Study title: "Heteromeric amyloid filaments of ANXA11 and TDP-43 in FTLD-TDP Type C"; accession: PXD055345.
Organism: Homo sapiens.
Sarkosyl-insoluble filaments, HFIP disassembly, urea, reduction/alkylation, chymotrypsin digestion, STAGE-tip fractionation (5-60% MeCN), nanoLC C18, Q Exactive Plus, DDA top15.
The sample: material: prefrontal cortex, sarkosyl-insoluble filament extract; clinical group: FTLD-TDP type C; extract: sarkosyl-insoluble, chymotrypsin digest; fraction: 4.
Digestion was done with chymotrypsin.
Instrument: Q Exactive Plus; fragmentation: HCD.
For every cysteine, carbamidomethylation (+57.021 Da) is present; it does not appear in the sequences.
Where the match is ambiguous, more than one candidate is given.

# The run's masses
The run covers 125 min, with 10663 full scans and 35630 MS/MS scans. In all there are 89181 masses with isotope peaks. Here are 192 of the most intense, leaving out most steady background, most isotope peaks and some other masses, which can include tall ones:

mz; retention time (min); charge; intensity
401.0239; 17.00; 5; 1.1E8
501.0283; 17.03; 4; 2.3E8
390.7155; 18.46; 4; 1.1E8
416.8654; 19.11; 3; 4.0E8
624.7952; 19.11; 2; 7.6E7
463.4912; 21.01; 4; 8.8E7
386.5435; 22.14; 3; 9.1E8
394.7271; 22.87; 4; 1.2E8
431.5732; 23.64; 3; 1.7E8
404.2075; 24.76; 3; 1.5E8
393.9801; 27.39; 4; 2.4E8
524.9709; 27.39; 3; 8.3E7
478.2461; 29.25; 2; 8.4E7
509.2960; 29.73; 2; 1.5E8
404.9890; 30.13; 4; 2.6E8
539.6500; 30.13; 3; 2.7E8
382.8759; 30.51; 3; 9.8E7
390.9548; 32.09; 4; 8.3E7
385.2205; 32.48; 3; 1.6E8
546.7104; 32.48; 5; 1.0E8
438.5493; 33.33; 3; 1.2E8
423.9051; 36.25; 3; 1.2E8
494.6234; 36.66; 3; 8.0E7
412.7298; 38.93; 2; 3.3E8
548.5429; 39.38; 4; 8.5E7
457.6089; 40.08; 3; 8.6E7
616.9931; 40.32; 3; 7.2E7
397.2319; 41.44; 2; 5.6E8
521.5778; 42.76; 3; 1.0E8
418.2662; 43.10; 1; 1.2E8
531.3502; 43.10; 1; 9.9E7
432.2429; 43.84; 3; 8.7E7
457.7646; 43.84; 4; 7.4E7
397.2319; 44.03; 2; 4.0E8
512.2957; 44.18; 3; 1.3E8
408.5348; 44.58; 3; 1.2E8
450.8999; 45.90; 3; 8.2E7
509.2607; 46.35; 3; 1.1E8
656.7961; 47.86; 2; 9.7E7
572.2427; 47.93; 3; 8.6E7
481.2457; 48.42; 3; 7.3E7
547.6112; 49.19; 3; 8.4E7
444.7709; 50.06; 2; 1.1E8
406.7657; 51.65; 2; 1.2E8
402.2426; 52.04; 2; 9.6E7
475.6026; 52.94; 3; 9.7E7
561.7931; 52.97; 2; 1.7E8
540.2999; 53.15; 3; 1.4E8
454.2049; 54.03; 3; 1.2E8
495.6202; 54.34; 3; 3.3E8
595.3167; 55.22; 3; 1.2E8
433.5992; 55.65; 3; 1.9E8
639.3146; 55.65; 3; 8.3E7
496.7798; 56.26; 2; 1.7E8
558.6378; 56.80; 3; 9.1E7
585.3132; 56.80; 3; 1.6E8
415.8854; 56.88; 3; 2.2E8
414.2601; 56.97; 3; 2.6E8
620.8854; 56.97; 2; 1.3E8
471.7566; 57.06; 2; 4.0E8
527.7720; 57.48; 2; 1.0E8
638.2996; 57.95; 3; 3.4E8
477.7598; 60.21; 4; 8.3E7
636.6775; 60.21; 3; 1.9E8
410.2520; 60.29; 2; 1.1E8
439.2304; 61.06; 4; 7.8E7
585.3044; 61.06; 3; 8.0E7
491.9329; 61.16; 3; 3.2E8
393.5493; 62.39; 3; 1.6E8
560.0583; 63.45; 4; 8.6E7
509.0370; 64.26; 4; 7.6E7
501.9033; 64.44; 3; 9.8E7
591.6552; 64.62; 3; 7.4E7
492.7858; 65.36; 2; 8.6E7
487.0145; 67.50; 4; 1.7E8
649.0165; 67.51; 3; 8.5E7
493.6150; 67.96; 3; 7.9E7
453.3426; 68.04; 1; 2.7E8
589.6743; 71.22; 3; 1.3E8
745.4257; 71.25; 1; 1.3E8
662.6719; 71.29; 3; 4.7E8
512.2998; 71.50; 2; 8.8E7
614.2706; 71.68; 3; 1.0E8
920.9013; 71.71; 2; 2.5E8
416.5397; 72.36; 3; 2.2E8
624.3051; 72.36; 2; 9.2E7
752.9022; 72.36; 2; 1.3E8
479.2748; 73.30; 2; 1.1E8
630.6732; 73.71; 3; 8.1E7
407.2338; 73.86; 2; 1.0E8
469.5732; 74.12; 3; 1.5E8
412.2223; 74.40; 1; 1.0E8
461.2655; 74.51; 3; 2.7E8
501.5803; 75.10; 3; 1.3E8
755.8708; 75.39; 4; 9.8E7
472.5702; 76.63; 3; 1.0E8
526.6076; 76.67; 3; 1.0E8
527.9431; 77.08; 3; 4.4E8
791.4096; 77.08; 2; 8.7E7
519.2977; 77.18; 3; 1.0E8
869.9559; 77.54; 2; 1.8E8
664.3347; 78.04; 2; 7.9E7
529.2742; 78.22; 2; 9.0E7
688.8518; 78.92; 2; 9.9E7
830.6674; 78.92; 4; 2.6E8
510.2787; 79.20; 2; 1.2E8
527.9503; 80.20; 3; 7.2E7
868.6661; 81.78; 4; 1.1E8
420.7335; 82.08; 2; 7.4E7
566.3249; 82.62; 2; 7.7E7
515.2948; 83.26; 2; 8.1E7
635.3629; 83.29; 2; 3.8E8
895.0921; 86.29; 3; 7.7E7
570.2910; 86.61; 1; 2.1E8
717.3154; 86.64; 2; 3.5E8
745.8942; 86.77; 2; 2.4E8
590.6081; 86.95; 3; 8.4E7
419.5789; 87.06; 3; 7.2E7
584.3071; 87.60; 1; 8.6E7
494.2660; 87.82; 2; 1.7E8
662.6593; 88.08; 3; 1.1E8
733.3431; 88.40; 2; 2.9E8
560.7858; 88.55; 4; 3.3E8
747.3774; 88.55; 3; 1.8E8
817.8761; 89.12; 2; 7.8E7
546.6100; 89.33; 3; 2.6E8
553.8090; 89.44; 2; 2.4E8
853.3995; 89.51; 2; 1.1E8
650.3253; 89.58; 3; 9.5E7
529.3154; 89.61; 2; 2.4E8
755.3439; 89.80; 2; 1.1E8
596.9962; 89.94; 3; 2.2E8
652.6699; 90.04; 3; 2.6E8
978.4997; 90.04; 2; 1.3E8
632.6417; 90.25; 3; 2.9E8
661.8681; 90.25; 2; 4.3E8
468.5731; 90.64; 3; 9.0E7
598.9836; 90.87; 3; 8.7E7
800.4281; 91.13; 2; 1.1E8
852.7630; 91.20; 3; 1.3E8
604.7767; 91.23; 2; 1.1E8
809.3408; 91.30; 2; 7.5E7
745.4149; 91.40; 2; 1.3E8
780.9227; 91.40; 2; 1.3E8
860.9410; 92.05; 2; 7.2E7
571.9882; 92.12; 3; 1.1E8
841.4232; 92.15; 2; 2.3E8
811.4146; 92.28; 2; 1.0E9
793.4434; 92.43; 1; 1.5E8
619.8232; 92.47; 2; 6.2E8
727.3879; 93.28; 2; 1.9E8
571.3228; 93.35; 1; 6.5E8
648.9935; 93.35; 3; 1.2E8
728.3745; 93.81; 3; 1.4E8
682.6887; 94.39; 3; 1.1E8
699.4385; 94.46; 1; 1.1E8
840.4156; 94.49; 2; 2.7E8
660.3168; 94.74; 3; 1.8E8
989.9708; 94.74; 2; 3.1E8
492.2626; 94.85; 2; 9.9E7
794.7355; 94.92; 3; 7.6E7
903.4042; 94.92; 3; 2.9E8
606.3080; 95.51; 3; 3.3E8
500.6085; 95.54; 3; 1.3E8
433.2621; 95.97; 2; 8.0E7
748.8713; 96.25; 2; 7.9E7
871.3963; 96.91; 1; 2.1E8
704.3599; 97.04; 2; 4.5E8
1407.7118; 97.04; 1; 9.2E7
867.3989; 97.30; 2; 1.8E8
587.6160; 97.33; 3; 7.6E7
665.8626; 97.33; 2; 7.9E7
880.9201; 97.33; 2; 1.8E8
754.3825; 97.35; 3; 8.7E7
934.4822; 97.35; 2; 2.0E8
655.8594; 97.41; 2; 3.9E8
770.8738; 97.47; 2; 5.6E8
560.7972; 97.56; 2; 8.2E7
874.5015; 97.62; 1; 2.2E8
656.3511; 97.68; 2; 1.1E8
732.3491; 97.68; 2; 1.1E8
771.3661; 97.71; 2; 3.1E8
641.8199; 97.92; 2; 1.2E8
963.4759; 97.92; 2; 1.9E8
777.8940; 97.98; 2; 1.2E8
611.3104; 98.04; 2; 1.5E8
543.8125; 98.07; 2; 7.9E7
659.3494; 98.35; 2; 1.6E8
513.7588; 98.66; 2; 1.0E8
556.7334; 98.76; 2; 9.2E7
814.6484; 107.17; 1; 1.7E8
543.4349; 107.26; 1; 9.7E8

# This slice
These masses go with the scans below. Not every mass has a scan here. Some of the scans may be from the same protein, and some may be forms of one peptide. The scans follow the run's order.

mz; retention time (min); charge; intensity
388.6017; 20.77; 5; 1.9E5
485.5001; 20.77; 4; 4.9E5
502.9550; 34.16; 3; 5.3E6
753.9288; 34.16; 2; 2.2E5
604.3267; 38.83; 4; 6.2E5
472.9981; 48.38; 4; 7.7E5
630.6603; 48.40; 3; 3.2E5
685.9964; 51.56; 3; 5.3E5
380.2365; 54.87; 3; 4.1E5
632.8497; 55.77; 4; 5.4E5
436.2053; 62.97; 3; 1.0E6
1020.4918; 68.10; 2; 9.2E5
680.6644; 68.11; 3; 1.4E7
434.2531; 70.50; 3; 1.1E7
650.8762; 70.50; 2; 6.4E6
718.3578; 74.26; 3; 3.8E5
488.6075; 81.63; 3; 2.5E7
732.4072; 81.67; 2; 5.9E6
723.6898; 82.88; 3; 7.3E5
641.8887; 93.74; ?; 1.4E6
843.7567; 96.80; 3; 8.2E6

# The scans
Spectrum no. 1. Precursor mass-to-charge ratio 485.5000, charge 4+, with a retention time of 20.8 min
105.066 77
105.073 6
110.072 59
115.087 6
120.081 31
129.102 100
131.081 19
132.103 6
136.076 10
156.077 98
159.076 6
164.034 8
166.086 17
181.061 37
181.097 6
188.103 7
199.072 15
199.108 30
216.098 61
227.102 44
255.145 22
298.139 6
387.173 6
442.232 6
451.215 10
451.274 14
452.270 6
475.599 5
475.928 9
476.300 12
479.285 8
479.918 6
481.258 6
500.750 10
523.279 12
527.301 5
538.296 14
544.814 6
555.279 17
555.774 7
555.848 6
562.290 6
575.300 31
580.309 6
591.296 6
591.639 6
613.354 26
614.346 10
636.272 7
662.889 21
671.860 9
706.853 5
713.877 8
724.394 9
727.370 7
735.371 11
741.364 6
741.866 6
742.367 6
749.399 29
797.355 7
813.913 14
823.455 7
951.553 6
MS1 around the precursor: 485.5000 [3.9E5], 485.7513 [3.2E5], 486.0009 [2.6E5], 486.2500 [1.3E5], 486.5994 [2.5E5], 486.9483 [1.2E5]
Proposed sequence: SQPEAGGSHHKVSVSPVVH (confidence 99%)
Fragment ions:
110.07 → Imm-H
156.08 → y1
188.10 → a2
199.07 → b2-NH3
216.10 → b2
255.15 → y2
298.14 → int PEA
451.27 → y4
538.30 → y5
544.81 → y10^2+
562.29 → b17^3+
575.30 → y17^3+
613.35 → y11^2+
713.88 → y14^2+
724.39 → y7
749.40 → y15^2+
813.91 → y16^2+
823.46 → y8
951.55 → y9

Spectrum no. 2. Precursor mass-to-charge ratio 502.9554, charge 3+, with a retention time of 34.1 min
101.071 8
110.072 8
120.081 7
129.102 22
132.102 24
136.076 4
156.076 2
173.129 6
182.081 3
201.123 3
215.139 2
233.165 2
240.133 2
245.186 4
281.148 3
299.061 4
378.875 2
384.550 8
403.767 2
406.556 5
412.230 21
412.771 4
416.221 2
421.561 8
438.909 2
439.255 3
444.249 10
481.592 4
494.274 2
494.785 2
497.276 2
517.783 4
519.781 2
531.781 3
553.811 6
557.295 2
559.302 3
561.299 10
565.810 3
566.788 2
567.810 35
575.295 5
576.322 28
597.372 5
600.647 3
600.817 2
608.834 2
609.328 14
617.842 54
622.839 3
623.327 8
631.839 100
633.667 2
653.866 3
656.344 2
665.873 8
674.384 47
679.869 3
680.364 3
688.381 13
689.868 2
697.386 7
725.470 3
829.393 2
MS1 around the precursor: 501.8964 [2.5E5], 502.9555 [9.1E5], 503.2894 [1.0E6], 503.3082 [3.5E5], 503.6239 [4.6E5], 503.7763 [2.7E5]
Proposed sequence: ISHRNIREQQIL (confidence 98%)
Fragment ions:
101.07 → Imm-Q
110.07 → Imm-H
132.10 → y1
173.13 → a2
201.12 → b2
245.19 → y2
439.26 → b7^2+
497.28 → p-NH3^3+
559.30 → b9-NH3^2+
567.81 → b9^2+
622.84 → b10-H2O^2+
623.33 → b10-NH3^2+
631.84 → b10^2+
653.87 → y10^2+
679.87 → b11-NH3^2+
688.38 → b11^2+
697.39 → y11^2+

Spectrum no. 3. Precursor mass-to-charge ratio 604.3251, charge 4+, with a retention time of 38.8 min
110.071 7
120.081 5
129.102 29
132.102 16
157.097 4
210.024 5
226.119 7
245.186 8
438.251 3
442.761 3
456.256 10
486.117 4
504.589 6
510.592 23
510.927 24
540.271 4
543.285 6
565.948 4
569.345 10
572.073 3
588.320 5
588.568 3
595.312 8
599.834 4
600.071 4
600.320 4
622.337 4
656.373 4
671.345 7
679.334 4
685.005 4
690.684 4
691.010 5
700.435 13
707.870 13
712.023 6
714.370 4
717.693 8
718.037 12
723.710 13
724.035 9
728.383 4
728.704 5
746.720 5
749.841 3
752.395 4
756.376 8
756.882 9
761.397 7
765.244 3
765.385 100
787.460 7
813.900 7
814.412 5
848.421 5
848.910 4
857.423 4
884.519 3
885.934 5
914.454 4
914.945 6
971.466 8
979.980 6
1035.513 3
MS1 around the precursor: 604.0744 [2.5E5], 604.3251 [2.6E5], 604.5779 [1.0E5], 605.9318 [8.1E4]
Proposed sequence: STSKRITRPGNTDDPSGGNKVLL isolated at M+1 (confidence 99%)
Fragment ions:
132.10 → y1
245.19 → y2
442.76 → y9^2+
510.59 → b14^3+
510.93 → b14^3+ iso1
543.29 → b5-NH3
599.83 → b11^2+
656.37 → b6-NH3
690.68 → b20^3+
700.44 → y7
707.87 → b13^2+
723.71 → b21^3+
756.38 → b14-H2O^2+
756.88 → b14-NH3^2+
761.40 → b22^3+
765.39 → b14^2+
787.46 → y8
813.90 → b15^2+
848.42 → b16-H2O^2+
848.91 → b16-NH3^2+
857.42 → b16^2+
884.52 → y9
885.93 → b17^2+
914.45 → b18^2+
971.47 → b19^2+
1035.51 → b20^2+

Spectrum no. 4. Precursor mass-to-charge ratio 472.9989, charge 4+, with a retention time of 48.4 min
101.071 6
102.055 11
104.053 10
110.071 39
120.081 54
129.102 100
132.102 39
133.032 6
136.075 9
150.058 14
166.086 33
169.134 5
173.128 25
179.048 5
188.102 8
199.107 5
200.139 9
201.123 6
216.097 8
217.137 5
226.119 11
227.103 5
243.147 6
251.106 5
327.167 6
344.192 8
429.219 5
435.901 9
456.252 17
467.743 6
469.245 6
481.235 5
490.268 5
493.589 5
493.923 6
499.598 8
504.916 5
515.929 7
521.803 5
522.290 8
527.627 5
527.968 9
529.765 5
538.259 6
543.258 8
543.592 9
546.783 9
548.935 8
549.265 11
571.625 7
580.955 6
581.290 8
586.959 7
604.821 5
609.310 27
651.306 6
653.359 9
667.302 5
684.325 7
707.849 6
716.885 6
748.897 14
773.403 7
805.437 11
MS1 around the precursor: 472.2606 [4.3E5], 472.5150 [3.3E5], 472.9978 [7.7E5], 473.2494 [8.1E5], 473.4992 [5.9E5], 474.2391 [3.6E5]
Proposed sequence: KNTPENLHEMAKHNLL (confidence 90%)
Fragment ions:
102.06 → Imm-E
104.05 → Imm-M
110.07 → Imm-H
132.10 → y1
226.12 → b2-NH3
243.15 → b2
327.17 → b3-NH3
344.19 → b3
467.74 → b8^2+
469.25 → y8-H2O^2+
515.93 → y13^3+
546.78 → y9^2+
548.94 → b14^3+
549.27 → b14^3+ iso1
667.30 → b6-NH3
684.33 → b6
773.40 → y13^2+

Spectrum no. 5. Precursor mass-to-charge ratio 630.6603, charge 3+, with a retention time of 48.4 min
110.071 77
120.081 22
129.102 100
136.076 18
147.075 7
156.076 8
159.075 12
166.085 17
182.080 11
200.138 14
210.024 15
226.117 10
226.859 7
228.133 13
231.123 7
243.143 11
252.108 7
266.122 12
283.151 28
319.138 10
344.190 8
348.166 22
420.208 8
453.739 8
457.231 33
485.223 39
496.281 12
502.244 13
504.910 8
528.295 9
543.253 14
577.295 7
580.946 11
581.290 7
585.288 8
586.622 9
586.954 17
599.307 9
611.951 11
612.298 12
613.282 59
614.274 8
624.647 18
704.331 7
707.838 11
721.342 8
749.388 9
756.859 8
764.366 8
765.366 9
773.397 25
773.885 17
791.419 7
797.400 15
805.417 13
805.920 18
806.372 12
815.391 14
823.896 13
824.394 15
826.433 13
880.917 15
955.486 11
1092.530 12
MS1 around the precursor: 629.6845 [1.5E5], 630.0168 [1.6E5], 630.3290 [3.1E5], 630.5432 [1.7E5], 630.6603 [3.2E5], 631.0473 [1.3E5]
Proposed sequence: KNTPENLHEMAKHNLL isolated at M+1 (confidence 90%)
Fragment ions:
110.07 → Imm-H
226.12 → b2-NH3
243.14 → b2
344.19 → b3
496.28 → y4
624.65 → p-NH3^3+
756.86 → b13-H2O^2+
773.40 → y13^2+
797.40 → b7
815.39 → y14-NH3^2+
823.90 → y14^2+
824.39 → y14^2+ iso1
880.92 → y15^2+
955.49 → y8
1092.53 → y9

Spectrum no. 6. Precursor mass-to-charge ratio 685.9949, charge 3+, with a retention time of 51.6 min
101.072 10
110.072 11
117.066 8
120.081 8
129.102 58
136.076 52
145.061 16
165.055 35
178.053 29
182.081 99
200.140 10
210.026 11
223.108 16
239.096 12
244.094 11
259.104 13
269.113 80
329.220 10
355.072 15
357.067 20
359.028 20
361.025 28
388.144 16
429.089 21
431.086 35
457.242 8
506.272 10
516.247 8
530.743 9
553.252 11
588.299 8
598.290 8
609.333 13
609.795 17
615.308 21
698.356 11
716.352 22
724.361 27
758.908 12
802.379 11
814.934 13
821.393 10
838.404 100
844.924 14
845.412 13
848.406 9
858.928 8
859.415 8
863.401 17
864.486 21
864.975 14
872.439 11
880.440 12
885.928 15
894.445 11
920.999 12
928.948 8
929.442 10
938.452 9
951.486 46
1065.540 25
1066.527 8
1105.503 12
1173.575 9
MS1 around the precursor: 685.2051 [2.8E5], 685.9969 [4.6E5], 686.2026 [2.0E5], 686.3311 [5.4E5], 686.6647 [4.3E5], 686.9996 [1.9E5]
Proposed sequence: SGNEKVTM[Oxidation]QNLNDRLASY (confidence 99%)
Fragment ions:
101.07 → Imm-Q
117.07 → a2
136.08 → Imm-Y
145.06 → b2
182.08 → y1
244.09 → int NE
259.10 → b3
269.11 → y2
329.22 → int KVT
388.14 → b4
516.25 → b5
553.25 → b10^2+
588.30 → y10-H2O^2+
598.29 → b6-NH3
609.33 → y5
609.80 → b11^2+
615.31 → b6
698.36 → b7-H2O
716.35 → b7
724.36 → y6
802.38 → b14^2+
821.39 → y7-NH3
838.40 → y7
858.93 → b15^2+
863.40 → b8
885.93 → b16-NH3^2+
894.45 → b16^2+
928.95 → b17-H2O^2+
929.44 → b17-NH3^2+
951.49 → y8
1065.54 → y9
1105.50 → b10

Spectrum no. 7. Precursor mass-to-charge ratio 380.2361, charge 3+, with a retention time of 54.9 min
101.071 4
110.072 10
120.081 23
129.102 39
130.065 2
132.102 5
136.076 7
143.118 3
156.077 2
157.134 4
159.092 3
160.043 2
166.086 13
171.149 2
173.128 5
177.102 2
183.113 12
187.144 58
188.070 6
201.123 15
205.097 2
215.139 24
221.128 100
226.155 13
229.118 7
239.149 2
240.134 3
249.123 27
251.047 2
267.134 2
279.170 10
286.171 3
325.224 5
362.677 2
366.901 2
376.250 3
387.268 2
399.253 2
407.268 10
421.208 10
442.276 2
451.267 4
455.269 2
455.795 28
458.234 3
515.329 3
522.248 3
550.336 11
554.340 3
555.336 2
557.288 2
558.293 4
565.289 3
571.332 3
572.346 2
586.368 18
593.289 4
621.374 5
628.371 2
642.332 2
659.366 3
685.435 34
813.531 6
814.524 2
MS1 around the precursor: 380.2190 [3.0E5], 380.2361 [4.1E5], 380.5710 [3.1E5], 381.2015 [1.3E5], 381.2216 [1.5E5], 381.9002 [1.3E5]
Proposed sequence: LDPKVAQRVL (confidence 99%)
Fragment ions:
101.07 → Imm-Q
132.10 → y1
201.12 → a2
229.12 → b2
325.22 → int PKV
387.27 → y3
407.27 → y7^2+
455.27 → int VAQR
455.80 → y8^2+
515.33 → y4
586.37 → y5
685.44 → y6
813.53 → y7

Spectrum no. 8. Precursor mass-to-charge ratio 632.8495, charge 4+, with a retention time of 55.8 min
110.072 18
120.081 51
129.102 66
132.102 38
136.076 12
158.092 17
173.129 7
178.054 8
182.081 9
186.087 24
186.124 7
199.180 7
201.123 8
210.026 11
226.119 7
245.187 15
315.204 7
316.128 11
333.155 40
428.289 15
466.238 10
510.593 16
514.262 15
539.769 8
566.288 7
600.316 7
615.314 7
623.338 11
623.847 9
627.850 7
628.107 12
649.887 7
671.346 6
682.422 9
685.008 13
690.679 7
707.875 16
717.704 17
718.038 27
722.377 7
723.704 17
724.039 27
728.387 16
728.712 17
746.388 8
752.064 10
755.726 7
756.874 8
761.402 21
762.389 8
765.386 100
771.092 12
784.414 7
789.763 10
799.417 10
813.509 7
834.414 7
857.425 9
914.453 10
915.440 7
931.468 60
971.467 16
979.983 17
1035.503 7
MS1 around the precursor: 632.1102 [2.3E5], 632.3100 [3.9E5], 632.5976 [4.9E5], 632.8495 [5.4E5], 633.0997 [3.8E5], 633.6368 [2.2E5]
Proposed sequence: STSKRITRPGNTDDPSGGNKVLLL isolated at M+2 (confidence 90%)
Fragment ions:
132.10 → y1
245.19 → y2
510.59 → b14^3+
627.85 → p-H2O^4+
628.11 → p-H2O^4+ iso1
690.68 → b20^3+
707.88 → b13^2+
723.70 → b21^3+
724.04 → b21^3+ iso1
756.87 → b14-NH3^2+
761.40 → b22^3+
765.39 → b14^2+
813.51 → y8
857.43 → b16^2+
914.45 → b18^2+
971.47 → b19^2+
1035.50 → b20^2+

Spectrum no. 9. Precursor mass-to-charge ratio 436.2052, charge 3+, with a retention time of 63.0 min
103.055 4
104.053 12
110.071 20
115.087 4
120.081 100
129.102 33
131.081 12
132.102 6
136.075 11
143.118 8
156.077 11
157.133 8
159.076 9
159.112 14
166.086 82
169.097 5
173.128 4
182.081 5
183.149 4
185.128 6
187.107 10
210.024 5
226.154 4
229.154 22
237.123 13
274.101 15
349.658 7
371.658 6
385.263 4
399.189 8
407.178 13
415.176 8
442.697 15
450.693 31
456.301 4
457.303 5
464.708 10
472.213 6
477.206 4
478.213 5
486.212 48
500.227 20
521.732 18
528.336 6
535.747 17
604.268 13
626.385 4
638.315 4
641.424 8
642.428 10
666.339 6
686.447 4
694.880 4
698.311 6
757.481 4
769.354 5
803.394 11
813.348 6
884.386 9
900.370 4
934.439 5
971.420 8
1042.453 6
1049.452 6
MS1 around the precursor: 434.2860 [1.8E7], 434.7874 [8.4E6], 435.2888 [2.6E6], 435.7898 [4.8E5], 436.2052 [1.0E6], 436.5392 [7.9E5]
Proposed sequence: VSADMHRMAAAF (confidence 99%)
Fragment ions:
104.05 → Imm-M
110.07 → Imm-H
120.08 → Imm-F
131.08 → int SA-CO
159.08 → int SA
159.11 → a2
166.09 → y1
169.10 → b2-H2O
187.11 → b2
237.12 → y2
274.10 → int SAD
399.19 → b7^2+
464.71 → b8^2+
500.23 → b9^2+
535.75 → b10^2+
604.27 → y11^2+
666.34 → y6
803.39 → y7
934.44 → y8
1049.45 → y9

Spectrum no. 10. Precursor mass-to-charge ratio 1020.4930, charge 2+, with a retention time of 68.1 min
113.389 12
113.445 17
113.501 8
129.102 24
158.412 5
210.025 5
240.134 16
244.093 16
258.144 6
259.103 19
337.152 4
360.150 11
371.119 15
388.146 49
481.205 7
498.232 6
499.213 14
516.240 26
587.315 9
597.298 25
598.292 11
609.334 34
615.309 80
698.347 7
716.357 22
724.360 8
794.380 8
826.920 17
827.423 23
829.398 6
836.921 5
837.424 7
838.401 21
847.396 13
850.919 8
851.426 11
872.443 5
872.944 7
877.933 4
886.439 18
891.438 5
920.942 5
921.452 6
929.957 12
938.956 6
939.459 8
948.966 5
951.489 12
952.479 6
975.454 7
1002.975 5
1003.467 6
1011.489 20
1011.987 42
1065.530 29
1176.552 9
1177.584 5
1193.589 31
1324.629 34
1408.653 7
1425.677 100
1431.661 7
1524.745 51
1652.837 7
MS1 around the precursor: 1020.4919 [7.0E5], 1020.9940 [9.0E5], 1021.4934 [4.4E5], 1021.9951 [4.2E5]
Relative to scan 6, this peptide measures about 15.99 Da lighter. Recurring here: scan 6's b5, b6, b7, y5, y6, y7, y8 and y9. Shifted by that mass, divided by the ion's charge: that scan's b8 to 847.40, b14^2+ to 794.38, b15^2+ to 850.92, b16^2+ to 886.44.
Proposed sequence: SGNEKVTMQNLNDRLASY (confidence 99%)
Fragment ions:
240.13 → int EK-H2O
244.09 → int NE
258.14 → int EK
259.10 → b3
360.15 → a4
371.12 → b4-NH3
388.15 → b4
498.23 → b5-H2O
499.21 → b5-NH3
516.24 → b5
587.32 → a6
597.30 → y10^2+
609.33 → y5
615.31 → b6
698.35 → b7-H2O
716.36 → b7
724.36 → y6
794.38 → b14^2+
826.92 → y14^2+
827.42 → y14^2+ iso1
838.40 → y7
847.40 → b8
850.92 → b15^2+
851.43 → b15^2+ iso1
877.93 → b16-NH3^2+
886.44 → b16^2+
891.44 → y15^2+
920.94 → b17-H2O^2+
929.96 → b17^2+
939.46 → y16-H2O^2+
951.49 → y8
975.45 → b9
1011.49 → p-H2O^2+
1011.99 → p-NH3^2+
1065.53 → y9
1176.55 → y10-NH3
1193.59 → y10
1324.63 → y11
1408.65 → y12-NH3
1425.68 → y12
1431.66 → b13
1524.75 → y13
1652.84 → y14

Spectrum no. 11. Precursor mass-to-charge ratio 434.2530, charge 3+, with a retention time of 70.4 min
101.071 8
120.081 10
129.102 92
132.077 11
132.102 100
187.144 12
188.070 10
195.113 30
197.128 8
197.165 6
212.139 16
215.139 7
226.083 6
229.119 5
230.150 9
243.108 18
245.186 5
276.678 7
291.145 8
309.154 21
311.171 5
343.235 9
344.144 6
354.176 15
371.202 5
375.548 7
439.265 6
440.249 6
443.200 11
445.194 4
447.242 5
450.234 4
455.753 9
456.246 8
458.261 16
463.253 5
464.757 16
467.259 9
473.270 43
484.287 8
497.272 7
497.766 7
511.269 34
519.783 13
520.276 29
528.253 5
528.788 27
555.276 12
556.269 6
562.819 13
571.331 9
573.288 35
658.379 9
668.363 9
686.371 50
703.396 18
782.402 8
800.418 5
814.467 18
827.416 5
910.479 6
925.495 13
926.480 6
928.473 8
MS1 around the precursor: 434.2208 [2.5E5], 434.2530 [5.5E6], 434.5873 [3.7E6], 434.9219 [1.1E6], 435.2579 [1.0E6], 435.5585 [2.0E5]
Proposed sequence: KTIDDLKNQIL (confidence 99%)
Fragment ions:
101.07 → Imm-Q
132.10 → y1
187.14 → int TI-CO
197.13 → int TI-H2O
212.14 → b2-H2O
215.14 → int TI
229.12 → int ID
230.15 → b2
243.11 → int NQ
245.19 → y2
343.24 → b3
344.14 → int IDD
371.20 → int KNQ
440.25 → b4-H2O
445.19 → int TIDD
455.75 → b8-H2O^2+
456.25 → b8-NH3^2+
458.26 → b4
464.76 → b8^2+
484.29 → int LKNQ
519.78 → b9-H2O^2+
520.28 → b9-NH3^2+
528.79 → b9^2+
555.28 → b5-H2O
573.29 → b5
658.38 → a6
668.36 → b6-H2O
686.37 → b6
814.47 → b7

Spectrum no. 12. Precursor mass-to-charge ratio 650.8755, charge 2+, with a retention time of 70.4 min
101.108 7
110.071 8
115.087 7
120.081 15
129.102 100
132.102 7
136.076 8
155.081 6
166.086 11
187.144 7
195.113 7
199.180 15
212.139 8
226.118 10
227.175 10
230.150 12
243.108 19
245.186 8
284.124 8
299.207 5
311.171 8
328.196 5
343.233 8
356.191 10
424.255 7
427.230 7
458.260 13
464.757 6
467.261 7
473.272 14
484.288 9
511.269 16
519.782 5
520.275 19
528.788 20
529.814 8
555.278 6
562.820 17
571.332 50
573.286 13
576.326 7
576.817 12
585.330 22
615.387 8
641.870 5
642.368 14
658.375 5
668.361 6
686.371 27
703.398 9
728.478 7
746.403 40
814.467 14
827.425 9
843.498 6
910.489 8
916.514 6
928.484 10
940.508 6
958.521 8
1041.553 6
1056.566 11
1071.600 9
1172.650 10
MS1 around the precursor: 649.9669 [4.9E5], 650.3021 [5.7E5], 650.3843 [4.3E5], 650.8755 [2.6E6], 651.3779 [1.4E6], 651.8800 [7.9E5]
Same neutral mass as scan 11, in a different charge state and at about the same time. Recurring here: that scan's b4, b5, b6, b7, b8^2+, b9^2+, y1 and y2.
Proposed sequence: KTIDDLKNQIL (confidence 99%)
Fragment ions:
101.11 → a1
132.10 → y1
212.14 → b2-H2O
227.18 → y2-H2O
230.15 → b2
245.19 → y2
343.23 → b3
356.19 → int NQI
458.26 → b4
464.76 → b8^2+
484.29 → int LKNQ
519.78 → b9-H2O^2+
520.28 → b9-NH3^2+
528.79 → b9^2+
555.28 → b5-H2O
573.29 → b5
576.33 → b10-H2O^2+
576.82 → b10-NH3^2+
585.33 → b10^2+
615.39 → y5
641.87 → p-H2O^2+
642.37 → p-NH3^2+
658.38 → a6
668.36 → b6-H2O
686.37 → b6
814.47 → b7
843.50 → y7
940.51 → y8-H2O
958.52 → y8
1056.57 → b9
1071.60 → y9
1172.65 → y10

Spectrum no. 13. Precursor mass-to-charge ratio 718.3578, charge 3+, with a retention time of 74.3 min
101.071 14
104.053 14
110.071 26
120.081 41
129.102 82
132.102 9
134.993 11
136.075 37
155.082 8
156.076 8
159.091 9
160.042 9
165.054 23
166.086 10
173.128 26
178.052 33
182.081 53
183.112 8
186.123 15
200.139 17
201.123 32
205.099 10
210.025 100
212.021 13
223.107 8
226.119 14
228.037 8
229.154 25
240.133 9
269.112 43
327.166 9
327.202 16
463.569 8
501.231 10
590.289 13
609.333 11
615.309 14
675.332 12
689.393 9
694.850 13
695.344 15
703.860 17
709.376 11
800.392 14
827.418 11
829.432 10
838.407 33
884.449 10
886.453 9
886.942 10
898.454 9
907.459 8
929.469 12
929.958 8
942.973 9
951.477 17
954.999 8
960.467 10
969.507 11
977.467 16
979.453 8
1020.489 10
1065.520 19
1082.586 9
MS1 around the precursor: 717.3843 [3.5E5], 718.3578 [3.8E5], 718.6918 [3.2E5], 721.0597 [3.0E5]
Compared with scan 10, this peptide measures about 113.08 Da heavier. Shared peaks include that scan's y5, y7, y8 and y9. Shifted by that mass, divided by the ion's charge: that scan's b4 to 501.23 (b5 here), b7 to 829.43 (b8 here), b8 to 960.47 (b9 here), b15^2+ to 907.46 (b16^2+ here), b16^2+ to 942.97 (b17^2+ here).
Proposed sequence: LSGNEKVTMQNLNDRLASY (confidence 99%)
Fragment ions:
101.07 → Imm-Q
104.05 → Imm-M
136.08 → Imm-Y
173.13 → a2
182.08 → y1
183.11 → b2-H2O
201.12 → b2
240.13 → b3-H2O
269.11 → y2
501.23 → b5
609.33 → y5
829.43 → b8
838.41 → y7
898.45 → b16-H2O^2+
907.46 → b16^2+
942.97 → b17^2+
951.48 → y8
960.47 → b9
1020.49 → y18^2+
1065.52 → y9

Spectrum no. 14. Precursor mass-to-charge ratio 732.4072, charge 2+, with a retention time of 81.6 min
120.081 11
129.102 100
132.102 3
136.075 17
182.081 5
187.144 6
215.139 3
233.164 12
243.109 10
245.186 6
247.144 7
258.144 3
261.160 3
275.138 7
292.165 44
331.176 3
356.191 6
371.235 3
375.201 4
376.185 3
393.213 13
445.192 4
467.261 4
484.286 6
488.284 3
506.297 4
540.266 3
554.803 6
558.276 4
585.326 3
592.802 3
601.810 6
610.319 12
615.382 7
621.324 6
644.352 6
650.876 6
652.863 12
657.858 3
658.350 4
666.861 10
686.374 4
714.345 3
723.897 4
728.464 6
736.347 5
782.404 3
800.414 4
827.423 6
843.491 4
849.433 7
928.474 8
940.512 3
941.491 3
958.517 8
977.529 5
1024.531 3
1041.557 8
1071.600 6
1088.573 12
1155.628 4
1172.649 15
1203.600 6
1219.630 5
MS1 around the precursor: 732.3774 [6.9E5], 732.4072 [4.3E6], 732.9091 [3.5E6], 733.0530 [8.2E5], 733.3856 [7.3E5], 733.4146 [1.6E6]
Against scan 11, the neutral mass is about 163.06 Da heavier. Recurring here: scan 11's y1 and y2. Shifted by that mass: scan 11's b2 to 393.21 (b3 here), b3 to 506.30 (b4 here), b4 to 621.32 (b5 here), b5 to 736.35 (b6 here), b6 to 849.43 (b7 here).
Proposed sequence: YKTIDDLKNQIL (confidence 99%)
Fragment ions:
132.10 → y1
136.08 → Imm-Y
187.14 → int TI-CO
215.14 → int TI
243.11 → int NQ
245.19 → y2
275.14 → b2-NH3
292.17 → b2
356.19 → int NQI
375.20 → b3-H2O
376.19 → b3-NH3
393.21 → b3
445.19 → int TIDD
484.29 → int LKNQ
488.28 → b4-H2O
506.30 → b4
601.81 → b10-NH3^2+
610.32 → b10^2+
615.38 → y5
621.32 → b5
650.88 → y11^2+
657.86 → b11-H2O^2+
658.35 → b11-NH3^2+
666.86 → b11^2+
723.90 → p-NH3^2+
728.46 → y6
736.35 → b6
843.49 → y7
849.43 → b7
940.51 → y8-H2O
941.49 → y8-NH3
958.52 → y8
977.53 → b8
1071.60 → y9
1155.63 → y10-NH3
1172.65 → y10
1219.63 → b10

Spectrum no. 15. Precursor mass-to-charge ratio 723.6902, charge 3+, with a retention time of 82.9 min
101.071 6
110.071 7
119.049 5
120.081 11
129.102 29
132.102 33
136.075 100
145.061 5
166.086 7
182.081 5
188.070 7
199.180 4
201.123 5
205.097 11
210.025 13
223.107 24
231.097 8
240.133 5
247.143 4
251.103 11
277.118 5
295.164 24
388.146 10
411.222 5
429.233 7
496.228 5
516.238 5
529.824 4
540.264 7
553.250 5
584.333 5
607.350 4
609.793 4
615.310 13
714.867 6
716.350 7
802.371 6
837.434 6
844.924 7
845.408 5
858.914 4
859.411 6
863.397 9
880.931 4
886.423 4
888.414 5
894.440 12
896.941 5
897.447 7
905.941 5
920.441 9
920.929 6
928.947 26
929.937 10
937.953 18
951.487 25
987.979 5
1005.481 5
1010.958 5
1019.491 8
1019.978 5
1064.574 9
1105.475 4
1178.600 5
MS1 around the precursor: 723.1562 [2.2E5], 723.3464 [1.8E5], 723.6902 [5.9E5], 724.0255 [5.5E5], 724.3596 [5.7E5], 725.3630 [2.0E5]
Relative to scan 6, the neutral mass is about 113.09 Da heavier. Shared peaks include that scan's b6, b7, b8, b10^2+, b11^2+, b14^2+, b15^2+ and b16^2+. Shifted by that mass: scan 6's y1 to 295.16 (y2 here), y6 to 837.43 (y7 here), y7 to 951.49 (y8 here), y8 to 1064.57 (y9 here), y9 to 1178.60 (y10 here).
Proposed sequence: SGNEKVTM[Oxidation]QNLNDRLASYL (confidence 99%)
Fragment ions:
101.07 → Imm-Q
132.10 → y1
136.08 → Imm-Y
145.06 → b2
201.12 → int VT
223.11 → int SY-CO
251.10 → int SY
295.16 → y2
388.15 → b4
496.23 → b9^2+
516.24 → b5
553.25 → b10^2+
609.79 → b11^2+
615.31 → b6
716.35 → b7
802.37 → b14^2+
837.43 → y7
858.91 → b15^2+
859.41 → b15^2+ iso1
863.40 → b8
894.44 → b16^2+
928.95 → b17-H2O^2+
937.95 → b17^2+
951.49 → y8
1010.96 → b18-NH3^2+
1019.49 → b18^2+
1064.57 → y9
1105.48 → b10
1178.60 → y10

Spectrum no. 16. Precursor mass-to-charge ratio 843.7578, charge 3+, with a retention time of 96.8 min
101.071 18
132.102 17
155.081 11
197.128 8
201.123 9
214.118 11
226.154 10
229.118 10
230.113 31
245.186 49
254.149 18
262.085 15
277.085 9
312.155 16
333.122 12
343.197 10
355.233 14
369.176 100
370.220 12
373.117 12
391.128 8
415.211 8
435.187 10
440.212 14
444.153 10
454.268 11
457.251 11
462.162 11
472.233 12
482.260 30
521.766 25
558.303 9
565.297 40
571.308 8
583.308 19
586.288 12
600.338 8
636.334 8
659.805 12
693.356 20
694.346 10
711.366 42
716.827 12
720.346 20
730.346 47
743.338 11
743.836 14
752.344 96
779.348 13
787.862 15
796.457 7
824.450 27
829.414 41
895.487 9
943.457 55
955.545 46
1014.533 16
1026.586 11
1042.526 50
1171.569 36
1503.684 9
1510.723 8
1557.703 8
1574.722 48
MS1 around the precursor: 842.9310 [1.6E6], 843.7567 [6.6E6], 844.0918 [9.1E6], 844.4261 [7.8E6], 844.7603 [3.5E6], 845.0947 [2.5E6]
Proposed sequence: RNVSTGDVNVEM[Oxidation]NAAPGVDLTQLL (confidence 99%)
Fragment ions:
101.07 → Imm-Q
132.10 → y1
155.08 → int PG
201.12 → int VE-CO
214.12 → int NV
229.12 → int VE
230.11 → int TQ
245.19 → y2
254.15 → int PGV
262.09 → int M[Oxidation]N
277.09 → int EM[Oxidation]
333.12 → int M[Oxidation]NA
343.20 → int LTQ
355.23 → y3-H2O
369.18 → int PGVD
370.22 → b3
373.12 → int EM[Oxidation]N-H2O
391.13 → int EM[Oxidation]N
415.21 → b8^2+
457.25 → b4
462.16 → int EM[Oxidation]NA
472.23 → b9^2+
482.26 → int PGVDL
521.77 → b10^2+
558.30 → b5
583.31 → int PGVDLT
586.29 → b11^2+
659.81 → b12^2+
716.83 → b13^2+
730.35 → b7
743.34 → b14-H2O^2+
743.84 → b14-NH3^2+
752.34 → b14^2+
779.35 → b15-NH3^2+
787.86 → b15^2+
829.41 → b8
943.46 → b9
955.55 → y9
1014.53 → a10
1026.59 → y10
1042.53 → b10
1171.57 → b11
1503.68 → b14
1510.72 → b15-CH4SO
1557.70 → b15-NH3
1574.72 → b15

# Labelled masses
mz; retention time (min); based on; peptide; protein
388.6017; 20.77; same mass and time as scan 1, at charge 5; SQPEAGGSHHKVSVSPVVH; HNRNPLL
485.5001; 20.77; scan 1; SQPEAGGSHHKVSVSPVVH; HNRNPLL
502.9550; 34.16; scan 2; ISHRNIREQQIL; LACTB2
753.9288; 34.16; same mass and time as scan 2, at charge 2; ISHRNIREQQIL; LACTB2
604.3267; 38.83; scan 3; STSKRITRPGNTDDPSGGNKVLL isolated at M+1; HNRNPLL
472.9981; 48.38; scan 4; KNTPENLHEMAKHNLL; LACTB2
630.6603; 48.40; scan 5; KNTPENLHEMAKHNLL isolated at M+1; LACTB2
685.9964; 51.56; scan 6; SGNEKVTM[Oxidation]QNLNDRLASY; KRT10 (or a close relative), a contaminant
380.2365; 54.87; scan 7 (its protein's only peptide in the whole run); LDPKVAQRVL; RRP12 (rests on one peptide)
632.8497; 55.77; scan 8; STSKRITRPGNTDDPSGGNKVLLL isolated at M+2; HNRNPLL
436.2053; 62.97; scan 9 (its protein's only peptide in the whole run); VSADMHRMAAAF; GPS1 (rests on one peptide)
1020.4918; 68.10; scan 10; SGNEKVTMQNLNDRLASY; KRT10 (or a close relative), a contaminant
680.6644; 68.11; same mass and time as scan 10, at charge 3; SGNEKVTMQNLNDRLASY; KRT10 (or a close relative), a contaminant
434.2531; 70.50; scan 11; KTIDDLKNQIL; KRT10 (or a close relative), a contaminant
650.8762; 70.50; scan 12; KTIDDLKNQIL; KRT10 (or a close relative), a contaminant
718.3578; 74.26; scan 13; LSGNEKVTMQNLNDRLASY; KRT10 (or a close relative), a contaminant
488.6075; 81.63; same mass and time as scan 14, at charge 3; YKTIDDLKNQIL; KRT10 (or a close relative), a contaminant
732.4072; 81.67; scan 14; YKTIDDLKNQIL; KRT10 (or a close relative), a contaminant
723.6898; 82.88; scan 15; SGNEKVTM[Oxidation]QNLNDRLASYL; KRT10 (or a close relative), a contaminant
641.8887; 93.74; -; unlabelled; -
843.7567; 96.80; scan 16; RNVSTGDVNVEM[Oxidation]NAAPGVDLTQLL; KRT10 (or a close relative), a contaminant

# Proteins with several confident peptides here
- Scans 1, 3 and 8: 3 peptides of Heterogeneous nuclear ribonucleoprotein L-like (HNRNPLL, Q8WVV9). These scans cover residues 61-79 and 148-171 of its 542 residues.
- Scans 2, 4 and 5: 2 peptides of Endoribonuclease LACTB2 (LACTB2, Q53H82). These scans cover residues 214-225 and 247-262 of its 288 residues.
- Scans 6, 10, 11, 12, 13, 14, 15 and 16: 6 peptides of Keratin, type I cytoskeletal 10 (KRT10, P13645), a common contaminant. These scans cover residues 142-161, 200-211 and 295-318 of its 584 residues. 3 of the peptides could also come from a close relative.